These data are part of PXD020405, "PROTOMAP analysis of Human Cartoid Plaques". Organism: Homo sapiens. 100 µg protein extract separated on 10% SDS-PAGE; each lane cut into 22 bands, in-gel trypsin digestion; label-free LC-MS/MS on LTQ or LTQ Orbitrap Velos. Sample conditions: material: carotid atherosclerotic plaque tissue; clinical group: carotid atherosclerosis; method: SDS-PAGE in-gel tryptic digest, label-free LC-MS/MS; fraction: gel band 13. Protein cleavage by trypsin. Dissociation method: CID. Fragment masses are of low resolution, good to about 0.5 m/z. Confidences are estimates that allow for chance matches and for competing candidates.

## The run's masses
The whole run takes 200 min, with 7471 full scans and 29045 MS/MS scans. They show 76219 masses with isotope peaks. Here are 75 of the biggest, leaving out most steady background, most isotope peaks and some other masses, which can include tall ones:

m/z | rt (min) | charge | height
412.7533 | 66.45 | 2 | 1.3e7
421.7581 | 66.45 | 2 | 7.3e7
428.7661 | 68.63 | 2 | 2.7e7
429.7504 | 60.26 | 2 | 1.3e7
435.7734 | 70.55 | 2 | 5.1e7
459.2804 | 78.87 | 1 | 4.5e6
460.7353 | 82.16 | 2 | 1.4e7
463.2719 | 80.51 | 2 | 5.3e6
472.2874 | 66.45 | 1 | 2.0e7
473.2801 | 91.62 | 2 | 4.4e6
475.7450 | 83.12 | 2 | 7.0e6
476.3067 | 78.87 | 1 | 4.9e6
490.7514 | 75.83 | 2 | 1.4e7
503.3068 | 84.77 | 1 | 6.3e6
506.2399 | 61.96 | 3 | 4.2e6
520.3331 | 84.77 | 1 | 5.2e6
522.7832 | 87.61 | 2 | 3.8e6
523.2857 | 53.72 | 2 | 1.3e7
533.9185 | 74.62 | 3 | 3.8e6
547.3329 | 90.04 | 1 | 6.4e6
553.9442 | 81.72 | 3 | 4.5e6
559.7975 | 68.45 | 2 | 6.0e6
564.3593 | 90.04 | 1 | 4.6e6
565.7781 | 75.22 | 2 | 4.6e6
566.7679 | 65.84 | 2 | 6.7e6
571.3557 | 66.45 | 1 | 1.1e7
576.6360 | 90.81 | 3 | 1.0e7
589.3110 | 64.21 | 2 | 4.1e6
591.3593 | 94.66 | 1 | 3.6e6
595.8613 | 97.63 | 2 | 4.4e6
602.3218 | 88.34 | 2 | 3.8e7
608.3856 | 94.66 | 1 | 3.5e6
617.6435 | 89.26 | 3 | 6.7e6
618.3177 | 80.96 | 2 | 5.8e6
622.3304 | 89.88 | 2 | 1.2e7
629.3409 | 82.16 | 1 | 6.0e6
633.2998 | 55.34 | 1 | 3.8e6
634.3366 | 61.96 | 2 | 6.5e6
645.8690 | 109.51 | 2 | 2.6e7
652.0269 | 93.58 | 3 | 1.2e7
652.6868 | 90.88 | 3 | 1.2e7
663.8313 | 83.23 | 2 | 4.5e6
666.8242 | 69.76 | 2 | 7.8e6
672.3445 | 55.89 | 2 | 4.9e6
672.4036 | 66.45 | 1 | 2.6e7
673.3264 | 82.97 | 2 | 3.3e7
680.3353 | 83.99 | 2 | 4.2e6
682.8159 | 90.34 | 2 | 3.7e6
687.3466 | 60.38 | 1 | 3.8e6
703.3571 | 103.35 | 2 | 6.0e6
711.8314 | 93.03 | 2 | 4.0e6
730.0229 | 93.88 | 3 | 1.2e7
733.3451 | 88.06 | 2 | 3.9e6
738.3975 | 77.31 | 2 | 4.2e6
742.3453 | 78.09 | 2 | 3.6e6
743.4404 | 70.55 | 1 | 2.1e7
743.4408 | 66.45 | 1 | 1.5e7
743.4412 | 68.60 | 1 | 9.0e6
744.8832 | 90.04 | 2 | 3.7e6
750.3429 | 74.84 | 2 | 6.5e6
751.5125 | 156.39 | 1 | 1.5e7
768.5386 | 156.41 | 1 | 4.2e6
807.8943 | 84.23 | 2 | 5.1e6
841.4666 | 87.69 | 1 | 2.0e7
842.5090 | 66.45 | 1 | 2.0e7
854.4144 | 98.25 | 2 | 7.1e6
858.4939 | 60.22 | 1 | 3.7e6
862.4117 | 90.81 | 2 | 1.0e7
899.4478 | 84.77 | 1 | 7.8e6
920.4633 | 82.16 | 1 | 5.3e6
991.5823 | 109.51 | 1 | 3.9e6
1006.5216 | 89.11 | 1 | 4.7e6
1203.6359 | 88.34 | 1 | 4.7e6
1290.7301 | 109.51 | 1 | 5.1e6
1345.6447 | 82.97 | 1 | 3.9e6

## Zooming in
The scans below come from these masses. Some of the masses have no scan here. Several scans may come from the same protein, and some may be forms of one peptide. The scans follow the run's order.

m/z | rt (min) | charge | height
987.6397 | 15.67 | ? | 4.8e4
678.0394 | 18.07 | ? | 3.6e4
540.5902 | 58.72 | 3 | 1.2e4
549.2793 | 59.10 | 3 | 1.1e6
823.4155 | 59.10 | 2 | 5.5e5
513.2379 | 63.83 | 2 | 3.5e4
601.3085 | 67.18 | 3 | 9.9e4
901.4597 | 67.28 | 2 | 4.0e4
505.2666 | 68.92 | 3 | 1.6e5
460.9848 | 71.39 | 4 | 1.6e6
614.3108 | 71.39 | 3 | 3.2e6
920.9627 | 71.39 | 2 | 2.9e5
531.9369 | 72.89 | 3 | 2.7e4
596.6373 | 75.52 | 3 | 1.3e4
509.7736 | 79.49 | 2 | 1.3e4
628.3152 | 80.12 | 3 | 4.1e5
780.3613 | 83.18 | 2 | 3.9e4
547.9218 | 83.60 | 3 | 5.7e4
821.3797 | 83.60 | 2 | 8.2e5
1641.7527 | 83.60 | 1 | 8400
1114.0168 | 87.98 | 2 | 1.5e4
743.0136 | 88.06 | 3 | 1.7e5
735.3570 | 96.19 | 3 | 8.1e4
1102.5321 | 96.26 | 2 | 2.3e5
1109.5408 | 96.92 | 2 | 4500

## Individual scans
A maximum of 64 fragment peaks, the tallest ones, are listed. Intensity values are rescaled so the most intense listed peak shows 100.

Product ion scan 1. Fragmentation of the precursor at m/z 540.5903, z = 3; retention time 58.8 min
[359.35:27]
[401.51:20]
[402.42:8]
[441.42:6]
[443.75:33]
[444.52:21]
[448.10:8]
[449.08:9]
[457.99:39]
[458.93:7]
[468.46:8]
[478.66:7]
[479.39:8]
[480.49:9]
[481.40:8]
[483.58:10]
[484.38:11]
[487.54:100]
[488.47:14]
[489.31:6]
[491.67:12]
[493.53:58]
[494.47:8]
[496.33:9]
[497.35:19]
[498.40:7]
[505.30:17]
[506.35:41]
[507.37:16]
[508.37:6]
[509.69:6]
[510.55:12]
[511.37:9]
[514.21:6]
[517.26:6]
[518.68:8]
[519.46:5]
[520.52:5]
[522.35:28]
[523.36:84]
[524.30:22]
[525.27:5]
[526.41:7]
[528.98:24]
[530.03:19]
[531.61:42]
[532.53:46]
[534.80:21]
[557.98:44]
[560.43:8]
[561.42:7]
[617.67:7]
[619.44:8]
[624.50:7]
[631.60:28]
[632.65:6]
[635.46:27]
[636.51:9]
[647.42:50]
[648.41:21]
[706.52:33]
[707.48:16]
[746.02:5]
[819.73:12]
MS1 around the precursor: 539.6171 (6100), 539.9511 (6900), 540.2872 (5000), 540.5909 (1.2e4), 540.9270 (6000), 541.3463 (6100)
Interpreted peaks: 359.35 [y3]; 506.35 [y4]; 635.46 [y5]; 706.52 [y6]; 487.54 [y9^2+]; 624.50 [y11^2+]; 746.02 [y14^2+]; 647.42 [b6]; 457.99 [b9^2+]; 493.53 [b10^2+]; 557.98 [b11^2+]; 631.60 [b12^2+]; 484.38 [b10-H2O^2+]; 401.51 [b8^2+ or y7-H2O^2+]; 534.80 [precursor-H2O^3+]; 507.37 [y4 isotope]; 636.51 [y5 isotope]; 648.41 [b6 isotope]; 707.48 [y6 isotope]
Sequences that fit:
1) ESSS(-18.01)HHPGIAEFPSR	0.25
2) ES(-18.01)SSHHPGIAEFPSR	0.25
3) ESS(-18.01)SHHPGIAEFPSR	0.25
4) E(-18.01)SSSHHPGIAEFPSR	0.10
The doubt is over which residue is modified.
Protein: Fibrinogen alpha chain (FGA, P02671)

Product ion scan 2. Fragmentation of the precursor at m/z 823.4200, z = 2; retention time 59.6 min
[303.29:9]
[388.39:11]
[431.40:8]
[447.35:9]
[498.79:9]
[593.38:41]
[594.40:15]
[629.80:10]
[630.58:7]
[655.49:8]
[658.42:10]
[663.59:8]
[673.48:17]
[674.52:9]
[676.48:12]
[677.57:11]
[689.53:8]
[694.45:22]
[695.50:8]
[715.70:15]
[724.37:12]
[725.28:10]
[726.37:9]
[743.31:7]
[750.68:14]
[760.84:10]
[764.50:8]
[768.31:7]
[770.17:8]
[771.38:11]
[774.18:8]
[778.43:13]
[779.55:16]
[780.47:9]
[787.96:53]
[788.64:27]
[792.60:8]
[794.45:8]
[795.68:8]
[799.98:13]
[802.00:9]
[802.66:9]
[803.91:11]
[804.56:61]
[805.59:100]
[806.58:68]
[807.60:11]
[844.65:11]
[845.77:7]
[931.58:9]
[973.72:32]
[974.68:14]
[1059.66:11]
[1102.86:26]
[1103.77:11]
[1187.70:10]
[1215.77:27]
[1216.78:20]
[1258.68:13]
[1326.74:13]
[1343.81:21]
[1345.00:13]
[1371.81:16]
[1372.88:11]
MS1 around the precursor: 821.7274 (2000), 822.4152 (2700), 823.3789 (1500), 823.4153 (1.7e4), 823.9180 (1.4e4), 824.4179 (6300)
Interpreted peaks: 388.39 [y3]; 844.65 [y7]; 973.72 [y8]; 1215.77 [y10]; 1343.81 [y11]; 303.29 [b2]; 431.40 [b3]; 673.48 [b5]; 802.66 [b6]; 931.58 [b7]; 1059.66 [b8]; 1187.70 [b9]; 1258.68 [b10]; 1371.81 [b11]; 750.68 [b12^2+]; 1326.74 [y11-NH3]; 663.59 [y11-H2O^2+]; 655.49 [b5-H2O]; 674.52 [b5 isotope]; 845.77 [y7 isotope]; 974.68 [y8 isotope]; 1216.78 [y10 isotope]; 1345.00 [y11 isotope]; 1372.88 [b11 isotope]
Sequences that fit:
1) C(+57.02)K(+14.02)QLEEEQQALQK	0.90
Protein: Tropomyosin beta chain (TPM2, P07951)

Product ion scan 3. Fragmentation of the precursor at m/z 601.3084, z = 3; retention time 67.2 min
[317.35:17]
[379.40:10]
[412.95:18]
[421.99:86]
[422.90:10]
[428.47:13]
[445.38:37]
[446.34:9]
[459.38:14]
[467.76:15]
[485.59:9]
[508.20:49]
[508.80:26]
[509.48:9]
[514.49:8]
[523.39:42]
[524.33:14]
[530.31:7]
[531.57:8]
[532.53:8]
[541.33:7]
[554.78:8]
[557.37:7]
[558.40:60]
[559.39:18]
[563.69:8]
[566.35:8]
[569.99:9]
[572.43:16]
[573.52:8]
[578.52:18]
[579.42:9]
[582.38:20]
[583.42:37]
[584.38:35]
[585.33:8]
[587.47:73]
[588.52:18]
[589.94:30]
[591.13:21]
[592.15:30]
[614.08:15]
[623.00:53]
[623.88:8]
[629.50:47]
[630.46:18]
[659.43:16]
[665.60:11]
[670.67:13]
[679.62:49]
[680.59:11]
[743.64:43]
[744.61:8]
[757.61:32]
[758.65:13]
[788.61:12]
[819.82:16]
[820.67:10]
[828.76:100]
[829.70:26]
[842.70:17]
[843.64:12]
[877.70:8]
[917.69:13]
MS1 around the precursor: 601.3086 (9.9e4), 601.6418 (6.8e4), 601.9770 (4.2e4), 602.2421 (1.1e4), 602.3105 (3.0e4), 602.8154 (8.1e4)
Interpreted peaks: 317.35 [y2]; 445.38 [y3]; 558.40 [y4]; 629.50 [y5]; 379.40 [y6^2+]; 508.20 [y8^2+]; 572.43 [y9^2+]; 530.31 [b4]; 659.43 [b5]; 788.61 [b6]; 459.38 [b7^2+]; 523.39 [b8^2+]; 587.47 [b9^2+]; 623.00 [b10^2+]; 679.62 [b11^2+]; 743.64 [b12^2+]; 828.76 [b13^2+]; 541.33 [y4-NH3]; 514.49 [b8-H2O^2+]; 578.52 [b9-H2O^2+]; 757.61 [y6 or y12^2+]; 446.34 [y3 isotope]; 559.39 [y4 isotope]; 630.46 [y5 isotope]
Sequences that fit:
1) C(+57.02)KQLEEEQQALQK(+42.01)K	0.85
2) something else	0.15
Protein: Tropomyosin beta chain (TPM2, P07951)

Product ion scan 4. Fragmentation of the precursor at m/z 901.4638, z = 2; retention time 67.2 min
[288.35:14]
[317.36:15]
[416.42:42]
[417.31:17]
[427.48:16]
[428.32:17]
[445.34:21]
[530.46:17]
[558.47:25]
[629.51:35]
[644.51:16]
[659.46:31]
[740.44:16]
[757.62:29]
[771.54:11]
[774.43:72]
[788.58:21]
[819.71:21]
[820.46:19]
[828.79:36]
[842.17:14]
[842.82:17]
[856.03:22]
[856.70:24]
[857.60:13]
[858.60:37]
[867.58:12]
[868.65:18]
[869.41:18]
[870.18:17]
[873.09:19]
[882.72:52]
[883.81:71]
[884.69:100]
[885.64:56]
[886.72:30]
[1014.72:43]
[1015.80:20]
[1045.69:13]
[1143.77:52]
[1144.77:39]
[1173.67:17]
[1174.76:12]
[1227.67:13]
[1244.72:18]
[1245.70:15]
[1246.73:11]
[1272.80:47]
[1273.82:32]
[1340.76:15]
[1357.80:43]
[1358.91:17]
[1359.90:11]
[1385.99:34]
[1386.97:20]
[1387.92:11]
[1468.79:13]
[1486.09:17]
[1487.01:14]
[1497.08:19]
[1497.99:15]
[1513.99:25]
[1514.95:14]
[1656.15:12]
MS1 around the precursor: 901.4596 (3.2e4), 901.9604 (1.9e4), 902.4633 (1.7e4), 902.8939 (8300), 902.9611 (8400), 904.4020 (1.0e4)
Same neutral mass as scan 3, at another charge and at about the same time. Recurring here: that scan's b4, b5, b6, b13^2+, y2, y3, y4 and y5.
Interpreted peaks: 317.36 [y2]; 445.34 [y3]; 558.47 [y4]; 629.51 [y5]; 757.62 [y6]; 885.64 [y7]; 1014.72 [y8]; 1143.77 [y9]; 1272.80 [y10]; 1385.99 [y11]; 1513.99 [y12]; 417.31 [b3]; 530.46 [b4]; 659.46 [b5]; 788.58 [b6]; 1045.69 [b8]; 1173.67 [b9]; 1244.72 [b10]; 1357.80 [b11]; 828.79 [b13^2+]; 427.48 [y3-H2O]; 428.32 [y3-NH3]; 868.65 [y7-NH3]; 771.54 [b6-NH3]; 1227.67 [b10-NH3]; 1340.76 [b11-NH3]; 1468.79 [b12-NH3]; 886.72 [y7 isotope]; 1015.80 [y8 isotope]; 1144.77 [y9 isotope]; 1174.76 [b9 isotope]; 1245.70 [b10 isotope]; 1273.82 [y10 isotope]; 1358.91 [b11 isotope]; 1386.97 [y11 isotope]; 1514.95 [y12 isotope]
Sequences that fit:
1) C(+57.02)KQLEEEQQALQK(+42.01)K	0.90
Protein: Tropomyosin beta chain (TPM2, P07951)

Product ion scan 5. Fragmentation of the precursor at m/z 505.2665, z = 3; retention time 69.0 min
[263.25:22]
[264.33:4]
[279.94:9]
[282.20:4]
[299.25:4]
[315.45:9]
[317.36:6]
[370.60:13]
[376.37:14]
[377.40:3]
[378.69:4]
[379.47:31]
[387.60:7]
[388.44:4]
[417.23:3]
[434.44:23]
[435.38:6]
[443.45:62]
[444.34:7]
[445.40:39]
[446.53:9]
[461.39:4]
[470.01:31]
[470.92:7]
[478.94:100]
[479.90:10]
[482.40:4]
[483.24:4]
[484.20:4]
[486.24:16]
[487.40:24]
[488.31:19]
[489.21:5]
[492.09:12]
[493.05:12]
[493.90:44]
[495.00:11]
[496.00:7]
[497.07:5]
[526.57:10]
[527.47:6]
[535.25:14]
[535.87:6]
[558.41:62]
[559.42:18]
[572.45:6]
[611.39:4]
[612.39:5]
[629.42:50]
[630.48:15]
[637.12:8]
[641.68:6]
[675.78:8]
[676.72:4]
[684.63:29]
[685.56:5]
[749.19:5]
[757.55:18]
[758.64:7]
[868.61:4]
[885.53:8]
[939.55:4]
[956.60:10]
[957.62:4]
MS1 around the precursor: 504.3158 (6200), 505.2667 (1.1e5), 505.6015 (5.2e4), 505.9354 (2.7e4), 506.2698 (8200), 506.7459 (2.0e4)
Relative to scan 3, this peptide measures about 288.13 Da lighter. Shared peaks include scan 3's y2, y3, y4 and y9^2+. Shifted by that mass, divided by the ion's charge: that scan's b10^2+ to 478.94 (b8^2+ here), b11^2+ to 535.25 (b9^2+ here).
Interpreted peaks: 317.36 [y2]; 445.40 [y3]; 558.41 [y4]; 279.94 [y4^2+]; 572.45 [y9^2+]; 637.12 [y10^2+]; 956.60 [b8]; 478.94 [b8^2+]; 535.25 [b9^2+]; 482.40 [b4-H2O]; 470.01 [b8-H2O^2+]; 526.57 [b9-H2O^2+]; 315.45 [y5^2+ or b5^2+]; 379.47 [y6^2+ or b6^2+]; 434.44 [b7-H2O^2+ or y7-H2O^2+]; 443.45 [y7^2+ or b7^2+]; 629.42 [y5 or b5]; 684.63 [b11^2+ or y11-H2O^2+]; 757.55 [y6 or b6]; 446.53 [y3 isotope]; 559.42 [y4 isotope]; 957.62 [b8 isotope]
Sequences that fit:
1) QLEEEQQALQK(+42.01)K	0.80
2) QLEEEQQALQKK(+42.01)	0.05
The doubt is over which residue is modified.
Protein: Tropomyosin beta chain (TPM2, P07951)

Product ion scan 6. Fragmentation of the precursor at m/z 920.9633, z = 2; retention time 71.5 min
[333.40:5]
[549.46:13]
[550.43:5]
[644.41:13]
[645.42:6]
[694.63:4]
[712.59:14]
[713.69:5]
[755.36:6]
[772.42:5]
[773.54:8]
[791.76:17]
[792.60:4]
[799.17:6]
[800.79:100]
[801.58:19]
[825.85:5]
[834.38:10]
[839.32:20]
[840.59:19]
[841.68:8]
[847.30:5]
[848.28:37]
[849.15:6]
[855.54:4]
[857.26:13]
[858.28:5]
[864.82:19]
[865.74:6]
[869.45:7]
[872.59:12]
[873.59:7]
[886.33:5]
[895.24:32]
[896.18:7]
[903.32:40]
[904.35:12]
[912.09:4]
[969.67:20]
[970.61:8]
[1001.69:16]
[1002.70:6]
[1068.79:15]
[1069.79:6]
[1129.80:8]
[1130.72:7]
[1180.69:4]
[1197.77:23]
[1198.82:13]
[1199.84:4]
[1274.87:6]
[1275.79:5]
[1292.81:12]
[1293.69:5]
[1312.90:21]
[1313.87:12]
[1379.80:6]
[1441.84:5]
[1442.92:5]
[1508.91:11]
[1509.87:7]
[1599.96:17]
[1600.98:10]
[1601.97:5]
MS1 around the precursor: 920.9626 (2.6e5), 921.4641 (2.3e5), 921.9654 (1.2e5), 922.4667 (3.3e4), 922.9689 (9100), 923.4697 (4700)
Interpreted peaks: 333.40 [y3]; 549.46 [y5]; 712.59 [y6]; 840.59 [y7]; 969.67 [y8]; 1068.79 [y9]; 1197.77 [y10]; 1312.90 [y11]; 1441.84 [y12]; 1599.96 [y14]; 800.79 [y14^2+]; 864.82 [y15^2+]; 644.41 [b6]; 773.54 [b7]; 872.59 [b8]; 1001.69 [b9]; 1129.80 [b10]; 1292.81 [b11]; 1379.80 [b12]; 1508.91 [b13]; 848.28 [b15^2+]; 694.63 [y6-H2O]; 1180.69 [y10-NH3]; 791.76 [y14-H2O^2+]; 855.54 [b8-NH3]; 1274.87 [b11-H2O]; 912.09 [precursor-H2O^2+]; 550.43 [y5 isotope]; 645.42 [b6 isotope]; 713.69 [y6 isotope]; 841.68 [y7 isotope]; 873.59 [b8 isotope]; 970.61 [y8 isotope]; 1002.70 [b9 isotope]; 1069.79 [y9 isotope]; 1130.72 [b10 isotope]; 1198.82 [y10 isotope]; 1293.69 [b11 isotope]; 1313.87 [y11 isotope]; 1442.92 [y12 isotope]; 1509.87 [b13 isotope]; 1600.98 [y14 isotope]
Sequences that fit:
1) LKGTEDEVEKYSESVK	0.99
Protein: Tropomyosin beta chain (TPM2, P07951)

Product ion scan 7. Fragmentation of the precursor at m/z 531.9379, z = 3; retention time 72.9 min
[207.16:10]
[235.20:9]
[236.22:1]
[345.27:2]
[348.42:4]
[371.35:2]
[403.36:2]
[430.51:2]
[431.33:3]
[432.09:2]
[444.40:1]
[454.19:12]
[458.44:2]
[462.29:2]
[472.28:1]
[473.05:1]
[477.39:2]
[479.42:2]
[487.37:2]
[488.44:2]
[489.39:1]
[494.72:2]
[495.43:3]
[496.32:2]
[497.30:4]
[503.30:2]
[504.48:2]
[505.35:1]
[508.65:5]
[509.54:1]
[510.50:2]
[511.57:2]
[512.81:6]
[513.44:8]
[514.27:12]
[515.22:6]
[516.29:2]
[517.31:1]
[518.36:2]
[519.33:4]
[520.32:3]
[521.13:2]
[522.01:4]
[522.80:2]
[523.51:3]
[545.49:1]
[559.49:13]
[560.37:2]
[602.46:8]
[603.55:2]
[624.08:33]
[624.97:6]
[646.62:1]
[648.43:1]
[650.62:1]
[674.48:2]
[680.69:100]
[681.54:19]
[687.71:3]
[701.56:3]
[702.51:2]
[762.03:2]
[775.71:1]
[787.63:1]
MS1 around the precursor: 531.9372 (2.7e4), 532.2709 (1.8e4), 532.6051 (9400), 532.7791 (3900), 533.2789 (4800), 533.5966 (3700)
Interpreted peaks: 430.51 [y7^2+]; 559.49 [y9^2+]; 624.08 [y10^2+]; 680.69 [y11^2+]; 454.19 [y11^3+]; 762.03 [y12^2+]; 235.20 [b2]; 477.39 [b4]; 207.16 [a2]
Sequences that fit:
1) AYLEEEC(+71.04)PATLRK	0.70
2) something else	0.30
Protein: Zinc-alpha-2-glycoprotein (AZGP1, P25311), if the peptide is right

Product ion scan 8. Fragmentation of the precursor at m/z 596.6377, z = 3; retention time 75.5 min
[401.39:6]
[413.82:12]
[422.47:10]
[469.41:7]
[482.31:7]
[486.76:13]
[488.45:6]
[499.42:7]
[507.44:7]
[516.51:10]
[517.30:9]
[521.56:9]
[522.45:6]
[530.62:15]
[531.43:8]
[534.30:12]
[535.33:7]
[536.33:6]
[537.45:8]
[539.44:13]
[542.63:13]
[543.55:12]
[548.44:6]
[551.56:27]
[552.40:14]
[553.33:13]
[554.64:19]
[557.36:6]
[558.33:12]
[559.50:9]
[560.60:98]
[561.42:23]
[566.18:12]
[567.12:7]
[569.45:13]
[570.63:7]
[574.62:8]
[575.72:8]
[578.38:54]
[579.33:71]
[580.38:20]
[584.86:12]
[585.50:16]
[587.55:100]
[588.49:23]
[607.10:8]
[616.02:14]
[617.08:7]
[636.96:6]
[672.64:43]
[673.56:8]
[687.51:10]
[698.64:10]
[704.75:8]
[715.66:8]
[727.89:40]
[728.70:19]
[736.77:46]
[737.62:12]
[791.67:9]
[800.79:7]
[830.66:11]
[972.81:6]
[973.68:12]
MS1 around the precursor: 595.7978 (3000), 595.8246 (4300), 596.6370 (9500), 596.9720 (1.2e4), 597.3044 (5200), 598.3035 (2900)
Interpreted peaks: 516.51 [y4]; 587.55 [y5]; 422.47 [y7^2+]; 486.76 [y8^2+]; 551.56 [y9^2+]; 616.02 [y10^2+]; 672.64 [y11^2+]; 736.77 [y12^2+]; 558.33 [b4]; 687.51 [b5]; 537.45 [b8^2+]; 636.96 [b10^2+]; 499.42 [y4-NH3]; 569.45 [y5-H2O]; 588.49 [y5 isotope]
Sequences that fit:
1) (+27.99)-C(+57.02)KQLEEEQQALQKK	0.60
2) C(+57.02)K(+27.99)QLEEEQQALQKK	0.25
The doubt is over which residue is modified.
Protein: Tropomyosin beta chain (TPM2, P07951)

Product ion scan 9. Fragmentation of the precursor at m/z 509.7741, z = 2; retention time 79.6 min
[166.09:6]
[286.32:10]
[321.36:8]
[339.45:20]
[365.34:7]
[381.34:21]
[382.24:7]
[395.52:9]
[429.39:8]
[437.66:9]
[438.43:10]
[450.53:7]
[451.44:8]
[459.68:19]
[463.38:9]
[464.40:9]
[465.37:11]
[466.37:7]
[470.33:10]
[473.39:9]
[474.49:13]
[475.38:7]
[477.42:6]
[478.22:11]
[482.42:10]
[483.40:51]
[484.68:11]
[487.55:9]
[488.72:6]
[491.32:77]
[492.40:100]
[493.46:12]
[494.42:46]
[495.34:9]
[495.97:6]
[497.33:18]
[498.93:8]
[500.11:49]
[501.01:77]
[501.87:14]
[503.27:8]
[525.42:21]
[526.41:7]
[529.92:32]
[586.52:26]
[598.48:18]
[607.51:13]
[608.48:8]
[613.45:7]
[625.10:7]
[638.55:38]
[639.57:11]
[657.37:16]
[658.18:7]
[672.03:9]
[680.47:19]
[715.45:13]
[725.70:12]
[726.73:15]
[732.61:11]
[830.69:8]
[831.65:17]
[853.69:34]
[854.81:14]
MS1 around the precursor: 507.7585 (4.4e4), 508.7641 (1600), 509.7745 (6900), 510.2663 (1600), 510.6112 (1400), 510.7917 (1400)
Interpreted peaks: 166.09 [y1]; 381.34 [y3]; 494.42 [y4]; 680.47 [y5]; 339.45 [b3]; 525.42 [b4]; 638.55 [b5]; 725.70 [b6]; 853.69 [b7]; 477.42 [y4-NH3]; 321.36 [b3-H2O]; 501.01 [precursor-H2O^2+]; 382.24 [y3 isotope]; 495.34 [y4 isotope]; 526.41 [b4 isotope]; 639.57 [b5 isotope]; 854.81 [b7 isotope]
Sequences that fit:
1) KPIWLSQM(+15.99)	0.95
Protein: CD5 antigen-like (CD5L, O43866)

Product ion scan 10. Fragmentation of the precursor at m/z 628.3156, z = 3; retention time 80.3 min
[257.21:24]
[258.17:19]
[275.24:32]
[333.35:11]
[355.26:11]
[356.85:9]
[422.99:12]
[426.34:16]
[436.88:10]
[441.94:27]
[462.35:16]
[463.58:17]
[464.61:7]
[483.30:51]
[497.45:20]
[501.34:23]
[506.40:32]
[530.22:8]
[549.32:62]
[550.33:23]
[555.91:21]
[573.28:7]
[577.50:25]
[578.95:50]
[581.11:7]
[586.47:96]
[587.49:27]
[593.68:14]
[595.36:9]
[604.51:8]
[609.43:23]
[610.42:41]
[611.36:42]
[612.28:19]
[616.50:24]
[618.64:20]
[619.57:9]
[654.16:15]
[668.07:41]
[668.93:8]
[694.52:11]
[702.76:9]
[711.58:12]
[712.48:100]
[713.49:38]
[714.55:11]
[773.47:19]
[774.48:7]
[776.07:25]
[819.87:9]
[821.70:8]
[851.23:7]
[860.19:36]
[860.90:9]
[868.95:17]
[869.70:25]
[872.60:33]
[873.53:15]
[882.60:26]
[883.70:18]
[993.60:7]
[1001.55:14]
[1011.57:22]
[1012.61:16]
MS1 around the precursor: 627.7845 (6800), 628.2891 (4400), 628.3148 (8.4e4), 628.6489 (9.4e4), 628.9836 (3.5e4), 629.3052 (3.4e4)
Compared with scan 6, the neutral mass is about 42.01 Da heavier. Shared peaks include scan 6's b7, b8, b9, y3, y5 and y6. Moved by the same mass, divided by the ion's charge: scan 6's b15^2+ to 868.95, y7 to 882.60, y8 to 1011.57, y14^2+ to 821.70.
Interpreted peaks: 333.35 [y3]; 462.35 [y4]; 549.32 [y5]; 275.24 [y5^2+]; 712.48 [y6]; 356.85 [y6^2+]; 882.60 [y7]; 441.94 [y7^2+]; 1011.57 [y8]; 506.40 [y8^2+]; 555.91 [y9^2+]; 821.70 [y14^2+]; 773.47 [b7]; 872.60 [b8]; 436.88 [b8^2+]; 1001.55 [b9]; 501.34 [b9^2+]; 586.47 [b10^2+]; 668.07 [b11^2+]; 711.58 [b12^2+]; 776.07 [b13^2+]; 868.95 [b15^2+]; 993.60 [y8-H2O]; 577.50 [b10-H2O^2+]; 860.19 [b15-H2O^2+]; 550.33 [y5 isotope]; 713.49 [y6 isotope]; 774.48 [b7 isotope]; 873.53 [b8 isotope]; 883.70 [y7 isotope]; 1012.61 [y8 isotope]
Sequences that fit:
1) LKGTEDEVEK(+42.01)YSESVK	0.90
Protein: Tropomyosin beta chain (TPM2, P07951)

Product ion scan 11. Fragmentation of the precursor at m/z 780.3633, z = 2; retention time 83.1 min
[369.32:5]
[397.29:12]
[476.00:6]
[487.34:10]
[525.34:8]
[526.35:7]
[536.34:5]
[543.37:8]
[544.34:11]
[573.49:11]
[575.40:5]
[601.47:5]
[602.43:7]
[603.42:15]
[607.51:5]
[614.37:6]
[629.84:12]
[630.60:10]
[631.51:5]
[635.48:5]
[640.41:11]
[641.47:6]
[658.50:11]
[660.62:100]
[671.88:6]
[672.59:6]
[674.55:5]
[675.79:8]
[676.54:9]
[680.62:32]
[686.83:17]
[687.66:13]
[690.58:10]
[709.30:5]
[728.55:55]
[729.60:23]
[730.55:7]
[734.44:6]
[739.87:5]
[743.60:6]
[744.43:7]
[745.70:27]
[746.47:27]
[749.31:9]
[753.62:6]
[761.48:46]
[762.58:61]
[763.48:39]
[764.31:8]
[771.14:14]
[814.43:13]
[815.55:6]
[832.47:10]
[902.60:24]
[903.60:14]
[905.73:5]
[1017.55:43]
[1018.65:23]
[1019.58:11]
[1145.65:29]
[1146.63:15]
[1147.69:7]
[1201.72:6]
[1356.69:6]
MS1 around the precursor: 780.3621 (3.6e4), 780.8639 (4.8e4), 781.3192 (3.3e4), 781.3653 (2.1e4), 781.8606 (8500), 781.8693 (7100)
Interpreted peaks: 487.34 [y4]; 544.34 [y5]; 631.51 [y6]; 728.55 [y7]; 902.60 [y8]; 1017.55 [y9]; 1145.65 [y10]; 573.49 [y10^2+]; 680.62 [y12^2+]; 543.37 [b5]; 658.50 [b6]; 832.47 [b7]; 1356.69 [b12]; 614.37 [y6-NH3]; 397.29 [b4-H2O]; 525.34 [b5-H2O]; 640.41 [b6-H2O]; 814.43 [b7-H2O]; 729.60 [y7 isotope]; 903.60 [y8 isotope]; 1018.65 [y9 isotope]; 1146.63 [y10 isotope]
Sequences that fit:
1) EATLQDC(+71.04)PSGPWGK	0.90
Protein: CD5 antigen-like (CD5L, O43866)

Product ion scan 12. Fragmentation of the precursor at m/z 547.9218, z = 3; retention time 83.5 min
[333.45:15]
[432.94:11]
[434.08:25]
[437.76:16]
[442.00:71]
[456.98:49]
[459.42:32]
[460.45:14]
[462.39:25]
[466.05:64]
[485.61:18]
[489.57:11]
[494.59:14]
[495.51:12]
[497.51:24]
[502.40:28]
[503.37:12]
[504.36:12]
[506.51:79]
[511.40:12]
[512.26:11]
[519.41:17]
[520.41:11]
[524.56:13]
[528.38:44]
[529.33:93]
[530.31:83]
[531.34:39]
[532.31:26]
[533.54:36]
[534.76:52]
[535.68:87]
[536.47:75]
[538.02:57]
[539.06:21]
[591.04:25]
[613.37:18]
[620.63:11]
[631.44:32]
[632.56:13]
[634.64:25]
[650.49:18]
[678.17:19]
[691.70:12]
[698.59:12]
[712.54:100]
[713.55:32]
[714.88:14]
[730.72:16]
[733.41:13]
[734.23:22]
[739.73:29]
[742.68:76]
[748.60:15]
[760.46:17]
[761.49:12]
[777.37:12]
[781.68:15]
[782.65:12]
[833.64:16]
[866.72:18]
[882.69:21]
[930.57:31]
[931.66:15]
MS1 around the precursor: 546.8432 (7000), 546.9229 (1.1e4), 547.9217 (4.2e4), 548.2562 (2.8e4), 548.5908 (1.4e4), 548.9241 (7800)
Relative to scan 10, the neutral mass is about 241.18 Da lighter. The peaks in common include scan 10's y3, y4, y6, y7, y7^2+ and y8^2+. Moved by the same mass, divided by the ion's charge: scan 10's b8 to 631.44 (b6 here), b9 to 760.46 (b7 here), b10^2+ to 466.05 (b8^2+ here), b12^2+ to 591.04 (b10^2+ here), b15^2+ to 748.60 (b13^2+ here).
Interpreted peaks: 333.45 [y3]; 462.39 [y4]; 712.54 [y6]; 882.69 [y7]; 442.00 [y7^2+]; 506.51 [y8^2+]; 620.63 [y10^2+]; 678.17 [y11^2+]; 742.68 [y12^2+]; 529.33 [y13^3+]; 631.44 [b6]; 760.46 [b7]; 930.57 [b8]; 466.05 [b8^2+]; 591.04 [b10^2+]; 748.60 [b13^2+]; 613.37 [b6-H2O]; 632.56 [b6 isotope]; 713.55 [y6 isotope]; 931.66 [b8 isotope]
Sequences that fit:
1) GTEDEVEK(+42.01)YSESVK	0.90
Protein: Tropomyosin beta chain (TPM2, P07951)

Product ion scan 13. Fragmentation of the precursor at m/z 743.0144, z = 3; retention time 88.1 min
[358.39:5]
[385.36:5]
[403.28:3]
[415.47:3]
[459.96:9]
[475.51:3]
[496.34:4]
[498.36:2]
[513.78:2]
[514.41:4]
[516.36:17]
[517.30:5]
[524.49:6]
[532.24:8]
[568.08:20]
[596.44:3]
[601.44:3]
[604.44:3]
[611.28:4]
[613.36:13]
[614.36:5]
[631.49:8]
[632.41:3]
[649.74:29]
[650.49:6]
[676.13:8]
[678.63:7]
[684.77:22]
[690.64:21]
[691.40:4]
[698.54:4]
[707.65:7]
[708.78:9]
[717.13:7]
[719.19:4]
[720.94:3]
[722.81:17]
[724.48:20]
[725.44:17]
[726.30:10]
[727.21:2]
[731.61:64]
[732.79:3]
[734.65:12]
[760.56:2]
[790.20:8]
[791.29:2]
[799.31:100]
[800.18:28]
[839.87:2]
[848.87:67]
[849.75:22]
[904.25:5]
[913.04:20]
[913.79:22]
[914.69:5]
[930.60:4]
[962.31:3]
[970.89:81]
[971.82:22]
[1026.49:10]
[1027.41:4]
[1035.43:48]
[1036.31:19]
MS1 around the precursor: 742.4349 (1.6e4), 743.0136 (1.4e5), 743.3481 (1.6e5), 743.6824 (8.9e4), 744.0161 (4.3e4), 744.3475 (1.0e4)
Against scan 12, this peptide measures about 585.28 Da heavier. Recurring here: that scan's b8. Shifted by that mass, divided by the ion's charge: scan 12's y7^2+ to 734.65 (y12^2+ here), y8^2+ to 799.31 (y13^2+ here), y11^2+ to 970.89 (y16^2+ here), y12^2+ to 1035.43 (y17^2+ here).
Interpreted peaks: 604.44 [y5]; 459.96 [y8^2+]; 524.49 [y9^2+]; 568.08 [y10^2+]; 649.74 [y11^2+]; 734.65 [y12^2+]; 799.31 [y13^2+]; 848.87 [y14^2+]; 970.89 [y16^2+]; 1035.43 [y17^2+]; 403.28 [b4]; 532.24 [b5]; 930.60 [b8]; 613.36 [b6-H2O]; 614.36 [b6-H2O isotope]
Sequences that fit:
1) GTEDEVEK(+42.01)YSESVKEAQEK	0.90
Protein: Tropomyosin beta chain (TPM2, P07951)

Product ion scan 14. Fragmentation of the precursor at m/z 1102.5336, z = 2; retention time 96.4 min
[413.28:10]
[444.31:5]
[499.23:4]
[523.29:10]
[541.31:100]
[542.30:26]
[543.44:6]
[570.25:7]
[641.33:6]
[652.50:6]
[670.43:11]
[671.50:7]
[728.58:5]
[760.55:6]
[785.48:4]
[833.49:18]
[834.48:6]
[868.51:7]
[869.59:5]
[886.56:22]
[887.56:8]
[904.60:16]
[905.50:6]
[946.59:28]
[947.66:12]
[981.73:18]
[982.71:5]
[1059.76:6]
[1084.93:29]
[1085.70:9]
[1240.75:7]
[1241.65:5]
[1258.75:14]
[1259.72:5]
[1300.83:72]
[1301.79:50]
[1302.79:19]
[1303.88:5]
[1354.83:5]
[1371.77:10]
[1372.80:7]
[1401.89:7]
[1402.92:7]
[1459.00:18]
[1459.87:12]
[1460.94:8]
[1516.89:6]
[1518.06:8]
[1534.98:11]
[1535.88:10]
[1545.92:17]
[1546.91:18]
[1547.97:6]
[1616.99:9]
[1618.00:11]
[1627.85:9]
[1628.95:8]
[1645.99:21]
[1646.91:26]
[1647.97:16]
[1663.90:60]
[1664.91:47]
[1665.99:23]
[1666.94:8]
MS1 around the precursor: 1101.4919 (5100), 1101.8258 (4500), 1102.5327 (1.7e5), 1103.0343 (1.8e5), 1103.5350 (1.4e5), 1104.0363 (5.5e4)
Interpreted peaks: 444.31 [y4]; 541.31 [y5]; 670.43 [y6]; 833.49 [y7]; 946.59 [y8]; 1059.76 [y9]; 1300.83 [y12]; 1401.89 [y13]; 1459.00 [y14]; 1545.92 [y15]; 1616.99 [y16]; 981.73 [y20^2+]; 904.60 [b10]; 1258.75 [b14]; 1371.77 [b15]; 1534.98 [b16]; 1663.90 [b17]; 652.50 [y6-H2O]; 499.23 [b5-H2O]; 570.25 [b6-H2O]; 641.33 [b7-H2O]; 785.48 [b9-H2O]; 886.56 [b10-H2O]; 1240.75 [b14-H2O]; 1516.89 [b16-H2O]; 1645.99 [b17-H2O]; 542.30 [y5 isotope]; 834.48 [y7 isotope]; 887.56 [b10-H2O isotope]; 905.50 [b10 isotope]; 947.66 [y8 isotope]; 1241.65 [b14-H2O isotope]; 1259.72 [b14 isotope]; 1301.79 [y12 isotope]; 1372.80 [b15 isotope]; 1402.92 [y13 isotope]; 1459.87 [y14 isotope]; 1535.88 [b16 isotope]; 1546.91 [y15 isotope]; 1664.91 [b17 isotope]
Sequences that fit:
1) ELGC(+57.02)GAASGTPSGILYEPPAEK	0.99
Protein: CD5 antigen-like (CD5L, O43866)

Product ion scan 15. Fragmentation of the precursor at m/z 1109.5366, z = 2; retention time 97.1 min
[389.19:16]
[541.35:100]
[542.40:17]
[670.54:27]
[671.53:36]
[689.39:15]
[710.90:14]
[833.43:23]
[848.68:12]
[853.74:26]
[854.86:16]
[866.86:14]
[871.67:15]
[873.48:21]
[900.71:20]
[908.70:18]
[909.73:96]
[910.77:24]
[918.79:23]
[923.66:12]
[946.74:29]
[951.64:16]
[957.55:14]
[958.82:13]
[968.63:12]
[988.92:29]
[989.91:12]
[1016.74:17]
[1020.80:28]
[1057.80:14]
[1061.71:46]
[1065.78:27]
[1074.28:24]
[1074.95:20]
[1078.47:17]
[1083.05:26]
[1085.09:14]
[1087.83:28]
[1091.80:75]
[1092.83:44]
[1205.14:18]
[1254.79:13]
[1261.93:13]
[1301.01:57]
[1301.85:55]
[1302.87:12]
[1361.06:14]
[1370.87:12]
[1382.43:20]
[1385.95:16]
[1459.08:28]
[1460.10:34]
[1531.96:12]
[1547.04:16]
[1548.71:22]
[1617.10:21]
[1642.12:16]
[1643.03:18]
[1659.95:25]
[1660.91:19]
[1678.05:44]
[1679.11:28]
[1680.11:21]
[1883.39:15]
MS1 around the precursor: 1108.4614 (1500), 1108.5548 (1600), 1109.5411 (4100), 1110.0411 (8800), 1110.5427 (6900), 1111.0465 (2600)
Interpreted peaks: 541.35 [y5]; 670.54 [y6]; 833.43 [y7]; 946.74 [y8]; 1301.01 [y12]; 1459.08 [y14]; 1617.10 [y16]; 918.79 [b10]; 1385.95 [b15]; 1678.05 [b17]; 900.71 [b10-H2O]; 1254.79 [b14-H2O]; 1659.95 [b17-H2O]; 542.40 [y5 isotope]; 1301.85 [y12 isotope]; 1660.91 [b17-H2O isotope]; 1679.11 [b17 isotope]
Sequences that fit:
1) E(+14.02)LGC(+57.02)GAASGTPSGILYEPPAEK	0.35
2) something else	0.65
Protein: CD5 antigen-like (CD5L, O43866), if the peptide is right

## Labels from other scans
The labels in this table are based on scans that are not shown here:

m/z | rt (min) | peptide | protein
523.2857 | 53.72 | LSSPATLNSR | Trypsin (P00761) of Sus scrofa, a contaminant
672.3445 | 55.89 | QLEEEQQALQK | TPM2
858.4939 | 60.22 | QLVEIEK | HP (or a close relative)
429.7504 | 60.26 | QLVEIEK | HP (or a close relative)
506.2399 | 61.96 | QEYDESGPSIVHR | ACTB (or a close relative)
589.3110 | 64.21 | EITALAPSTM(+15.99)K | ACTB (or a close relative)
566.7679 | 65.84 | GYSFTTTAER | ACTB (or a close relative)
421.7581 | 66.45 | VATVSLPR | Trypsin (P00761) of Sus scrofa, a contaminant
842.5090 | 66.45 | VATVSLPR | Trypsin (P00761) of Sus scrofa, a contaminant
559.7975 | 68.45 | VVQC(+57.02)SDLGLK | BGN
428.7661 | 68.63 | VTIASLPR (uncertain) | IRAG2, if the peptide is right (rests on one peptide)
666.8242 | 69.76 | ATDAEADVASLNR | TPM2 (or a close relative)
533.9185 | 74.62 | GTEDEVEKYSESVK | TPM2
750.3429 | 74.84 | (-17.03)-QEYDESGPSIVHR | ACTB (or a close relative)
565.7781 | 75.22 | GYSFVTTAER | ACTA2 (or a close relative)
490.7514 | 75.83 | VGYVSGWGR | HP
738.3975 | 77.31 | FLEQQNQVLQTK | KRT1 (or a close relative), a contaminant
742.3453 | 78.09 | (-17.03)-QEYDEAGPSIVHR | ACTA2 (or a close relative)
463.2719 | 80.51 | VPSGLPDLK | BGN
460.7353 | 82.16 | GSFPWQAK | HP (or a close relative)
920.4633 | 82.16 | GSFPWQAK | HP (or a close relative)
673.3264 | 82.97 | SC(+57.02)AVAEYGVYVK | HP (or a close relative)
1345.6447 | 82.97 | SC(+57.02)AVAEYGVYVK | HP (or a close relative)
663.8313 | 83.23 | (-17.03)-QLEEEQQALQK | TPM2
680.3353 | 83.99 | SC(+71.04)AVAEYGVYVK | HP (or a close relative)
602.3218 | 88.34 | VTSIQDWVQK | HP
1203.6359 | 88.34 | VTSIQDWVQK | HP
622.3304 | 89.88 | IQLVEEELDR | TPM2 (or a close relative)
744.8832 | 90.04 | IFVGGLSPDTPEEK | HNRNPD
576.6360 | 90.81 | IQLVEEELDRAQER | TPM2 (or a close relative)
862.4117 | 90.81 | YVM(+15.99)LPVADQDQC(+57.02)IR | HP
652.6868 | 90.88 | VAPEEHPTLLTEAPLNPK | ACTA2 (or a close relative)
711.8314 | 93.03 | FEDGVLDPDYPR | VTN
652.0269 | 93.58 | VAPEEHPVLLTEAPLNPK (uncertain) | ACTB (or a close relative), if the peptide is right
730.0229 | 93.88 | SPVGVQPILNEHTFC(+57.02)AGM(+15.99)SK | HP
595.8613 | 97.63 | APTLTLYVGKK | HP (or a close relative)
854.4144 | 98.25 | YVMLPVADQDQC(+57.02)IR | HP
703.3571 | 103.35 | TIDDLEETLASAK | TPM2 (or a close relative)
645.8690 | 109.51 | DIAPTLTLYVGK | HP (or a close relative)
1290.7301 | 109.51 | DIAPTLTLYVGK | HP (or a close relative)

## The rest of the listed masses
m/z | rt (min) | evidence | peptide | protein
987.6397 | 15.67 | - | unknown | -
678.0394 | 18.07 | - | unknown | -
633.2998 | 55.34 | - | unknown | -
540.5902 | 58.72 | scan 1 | ESSS(-18.01)HHPGIAEFPSR (site uncertain) | FGA
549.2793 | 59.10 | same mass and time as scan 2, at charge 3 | C(+57.02)K(+14.02)QLEEEQQALQK | TPM2
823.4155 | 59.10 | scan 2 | C(+57.02)K(+14.02)QLEEEQQALQK | TPM2
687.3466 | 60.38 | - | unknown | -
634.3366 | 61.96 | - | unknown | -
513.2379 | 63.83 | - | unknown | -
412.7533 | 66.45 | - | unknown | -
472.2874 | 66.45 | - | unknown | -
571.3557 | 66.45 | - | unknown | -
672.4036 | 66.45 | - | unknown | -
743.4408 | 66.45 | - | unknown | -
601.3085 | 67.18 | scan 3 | C(+57.02)KQLEEEQQALQK(+42.01)K | TPM2
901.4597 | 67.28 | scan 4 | C(+57.02)KQLEEEQQALQK(+42.01)K | TPM2
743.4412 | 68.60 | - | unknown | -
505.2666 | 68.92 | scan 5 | QLEEEQQALQK(+42.01)K (site uncertain) | TPM2
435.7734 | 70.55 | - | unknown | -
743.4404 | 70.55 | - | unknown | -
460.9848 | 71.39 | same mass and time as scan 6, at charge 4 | LKGTEDEVEKYSESVK | TPM2
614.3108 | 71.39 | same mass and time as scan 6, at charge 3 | LKGTEDEVEKYSESVK | TPM2
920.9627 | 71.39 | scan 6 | LKGTEDEVEKYSESVK | TPM2
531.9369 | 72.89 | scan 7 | AYLEEEC(+71.04)PATLRK (uncertain) | AZGP1, if the peptide is right
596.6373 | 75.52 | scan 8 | (+27.99)-C(+57.02)KQLEEEQQALQKK (site uncertain) | TPM2
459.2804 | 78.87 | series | likely a PEG-type polymer or detergent, in a series with steps of C2H4O | -
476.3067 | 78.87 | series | likely a PEG-type polymer or detergent, in a series with steps of C2H4O | -
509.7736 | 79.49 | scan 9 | KPIWLSQM(+15.99) | CD5L
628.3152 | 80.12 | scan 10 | LKGTEDEVEK(+42.01)YSESVK | TPM2
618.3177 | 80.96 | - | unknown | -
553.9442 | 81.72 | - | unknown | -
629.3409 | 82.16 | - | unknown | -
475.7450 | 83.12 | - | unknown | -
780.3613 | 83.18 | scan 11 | EATLQDC(+71.04)PSGPWGK | CD5L
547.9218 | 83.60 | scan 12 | GTEDEVEK(+42.01)YSESVK | TPM2
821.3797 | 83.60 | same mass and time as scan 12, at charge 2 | GTEDEVEK(+42.01)YSESVK | TPM2
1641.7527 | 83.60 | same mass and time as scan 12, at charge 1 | GTEDEVEK(+42.01)YSESVK | TPM2
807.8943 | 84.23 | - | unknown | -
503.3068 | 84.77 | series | likely a PEG-type polymer or detergent, in a series with steps of C2H4O | -
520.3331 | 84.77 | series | likely a PEG-type polymer or detergent, in a series with steps of C2H4O | -
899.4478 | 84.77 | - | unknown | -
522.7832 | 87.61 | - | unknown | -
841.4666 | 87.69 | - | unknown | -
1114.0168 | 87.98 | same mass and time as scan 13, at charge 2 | GTEDEVEK(+42.01)YSESVKEAQEK | TPM2
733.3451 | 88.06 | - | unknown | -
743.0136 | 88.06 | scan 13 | GTEDEVEK(+42.01)YSESVKEAQEK | TPM2
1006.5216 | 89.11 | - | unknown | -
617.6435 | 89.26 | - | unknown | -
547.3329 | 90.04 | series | likely a PEG-type polymer or detergent, in a series with steps of C2H4O | -
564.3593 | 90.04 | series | likely a PEG-type polymer or detergent, in a series with steps of C2H4O | -
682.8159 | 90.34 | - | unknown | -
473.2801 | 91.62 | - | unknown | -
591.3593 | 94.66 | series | likely a PEG-type polymer or detergent, in a series with steps of C2H4O | -
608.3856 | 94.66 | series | likely a PEG-type polymer or detergent, in a series with steps of C2H4O | -
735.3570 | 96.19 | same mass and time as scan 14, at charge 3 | ELGC(+57.02)GAASGTPSGILYEPPAEK | CD5L
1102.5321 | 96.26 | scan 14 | ELGC(+57.02)GAASGTPSGILYEPPAEK | CD5L
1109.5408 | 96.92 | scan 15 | E(+14.02)LGC(+57.02)GAASGTPSGILYEPPAEK (only a guess) | CD5L, if the peptide is right
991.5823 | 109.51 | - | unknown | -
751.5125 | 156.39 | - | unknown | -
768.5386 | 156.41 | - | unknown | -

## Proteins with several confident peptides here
- Scans 2, 3, 4, 5, 6, 8, 10, 12 and 13: 6 peptides of Tropomyosin beta chain (TPM2, P07951). These scans cover residues 36-70 of its 284 residues.
- Scans 9, 11 and 14: 3 peptides of CD5 antigen-like (CD5L, O43866). These scans cover residues 64-85, 199-206 and 212-225 of its 347 residues. Scan 15 may belong here too.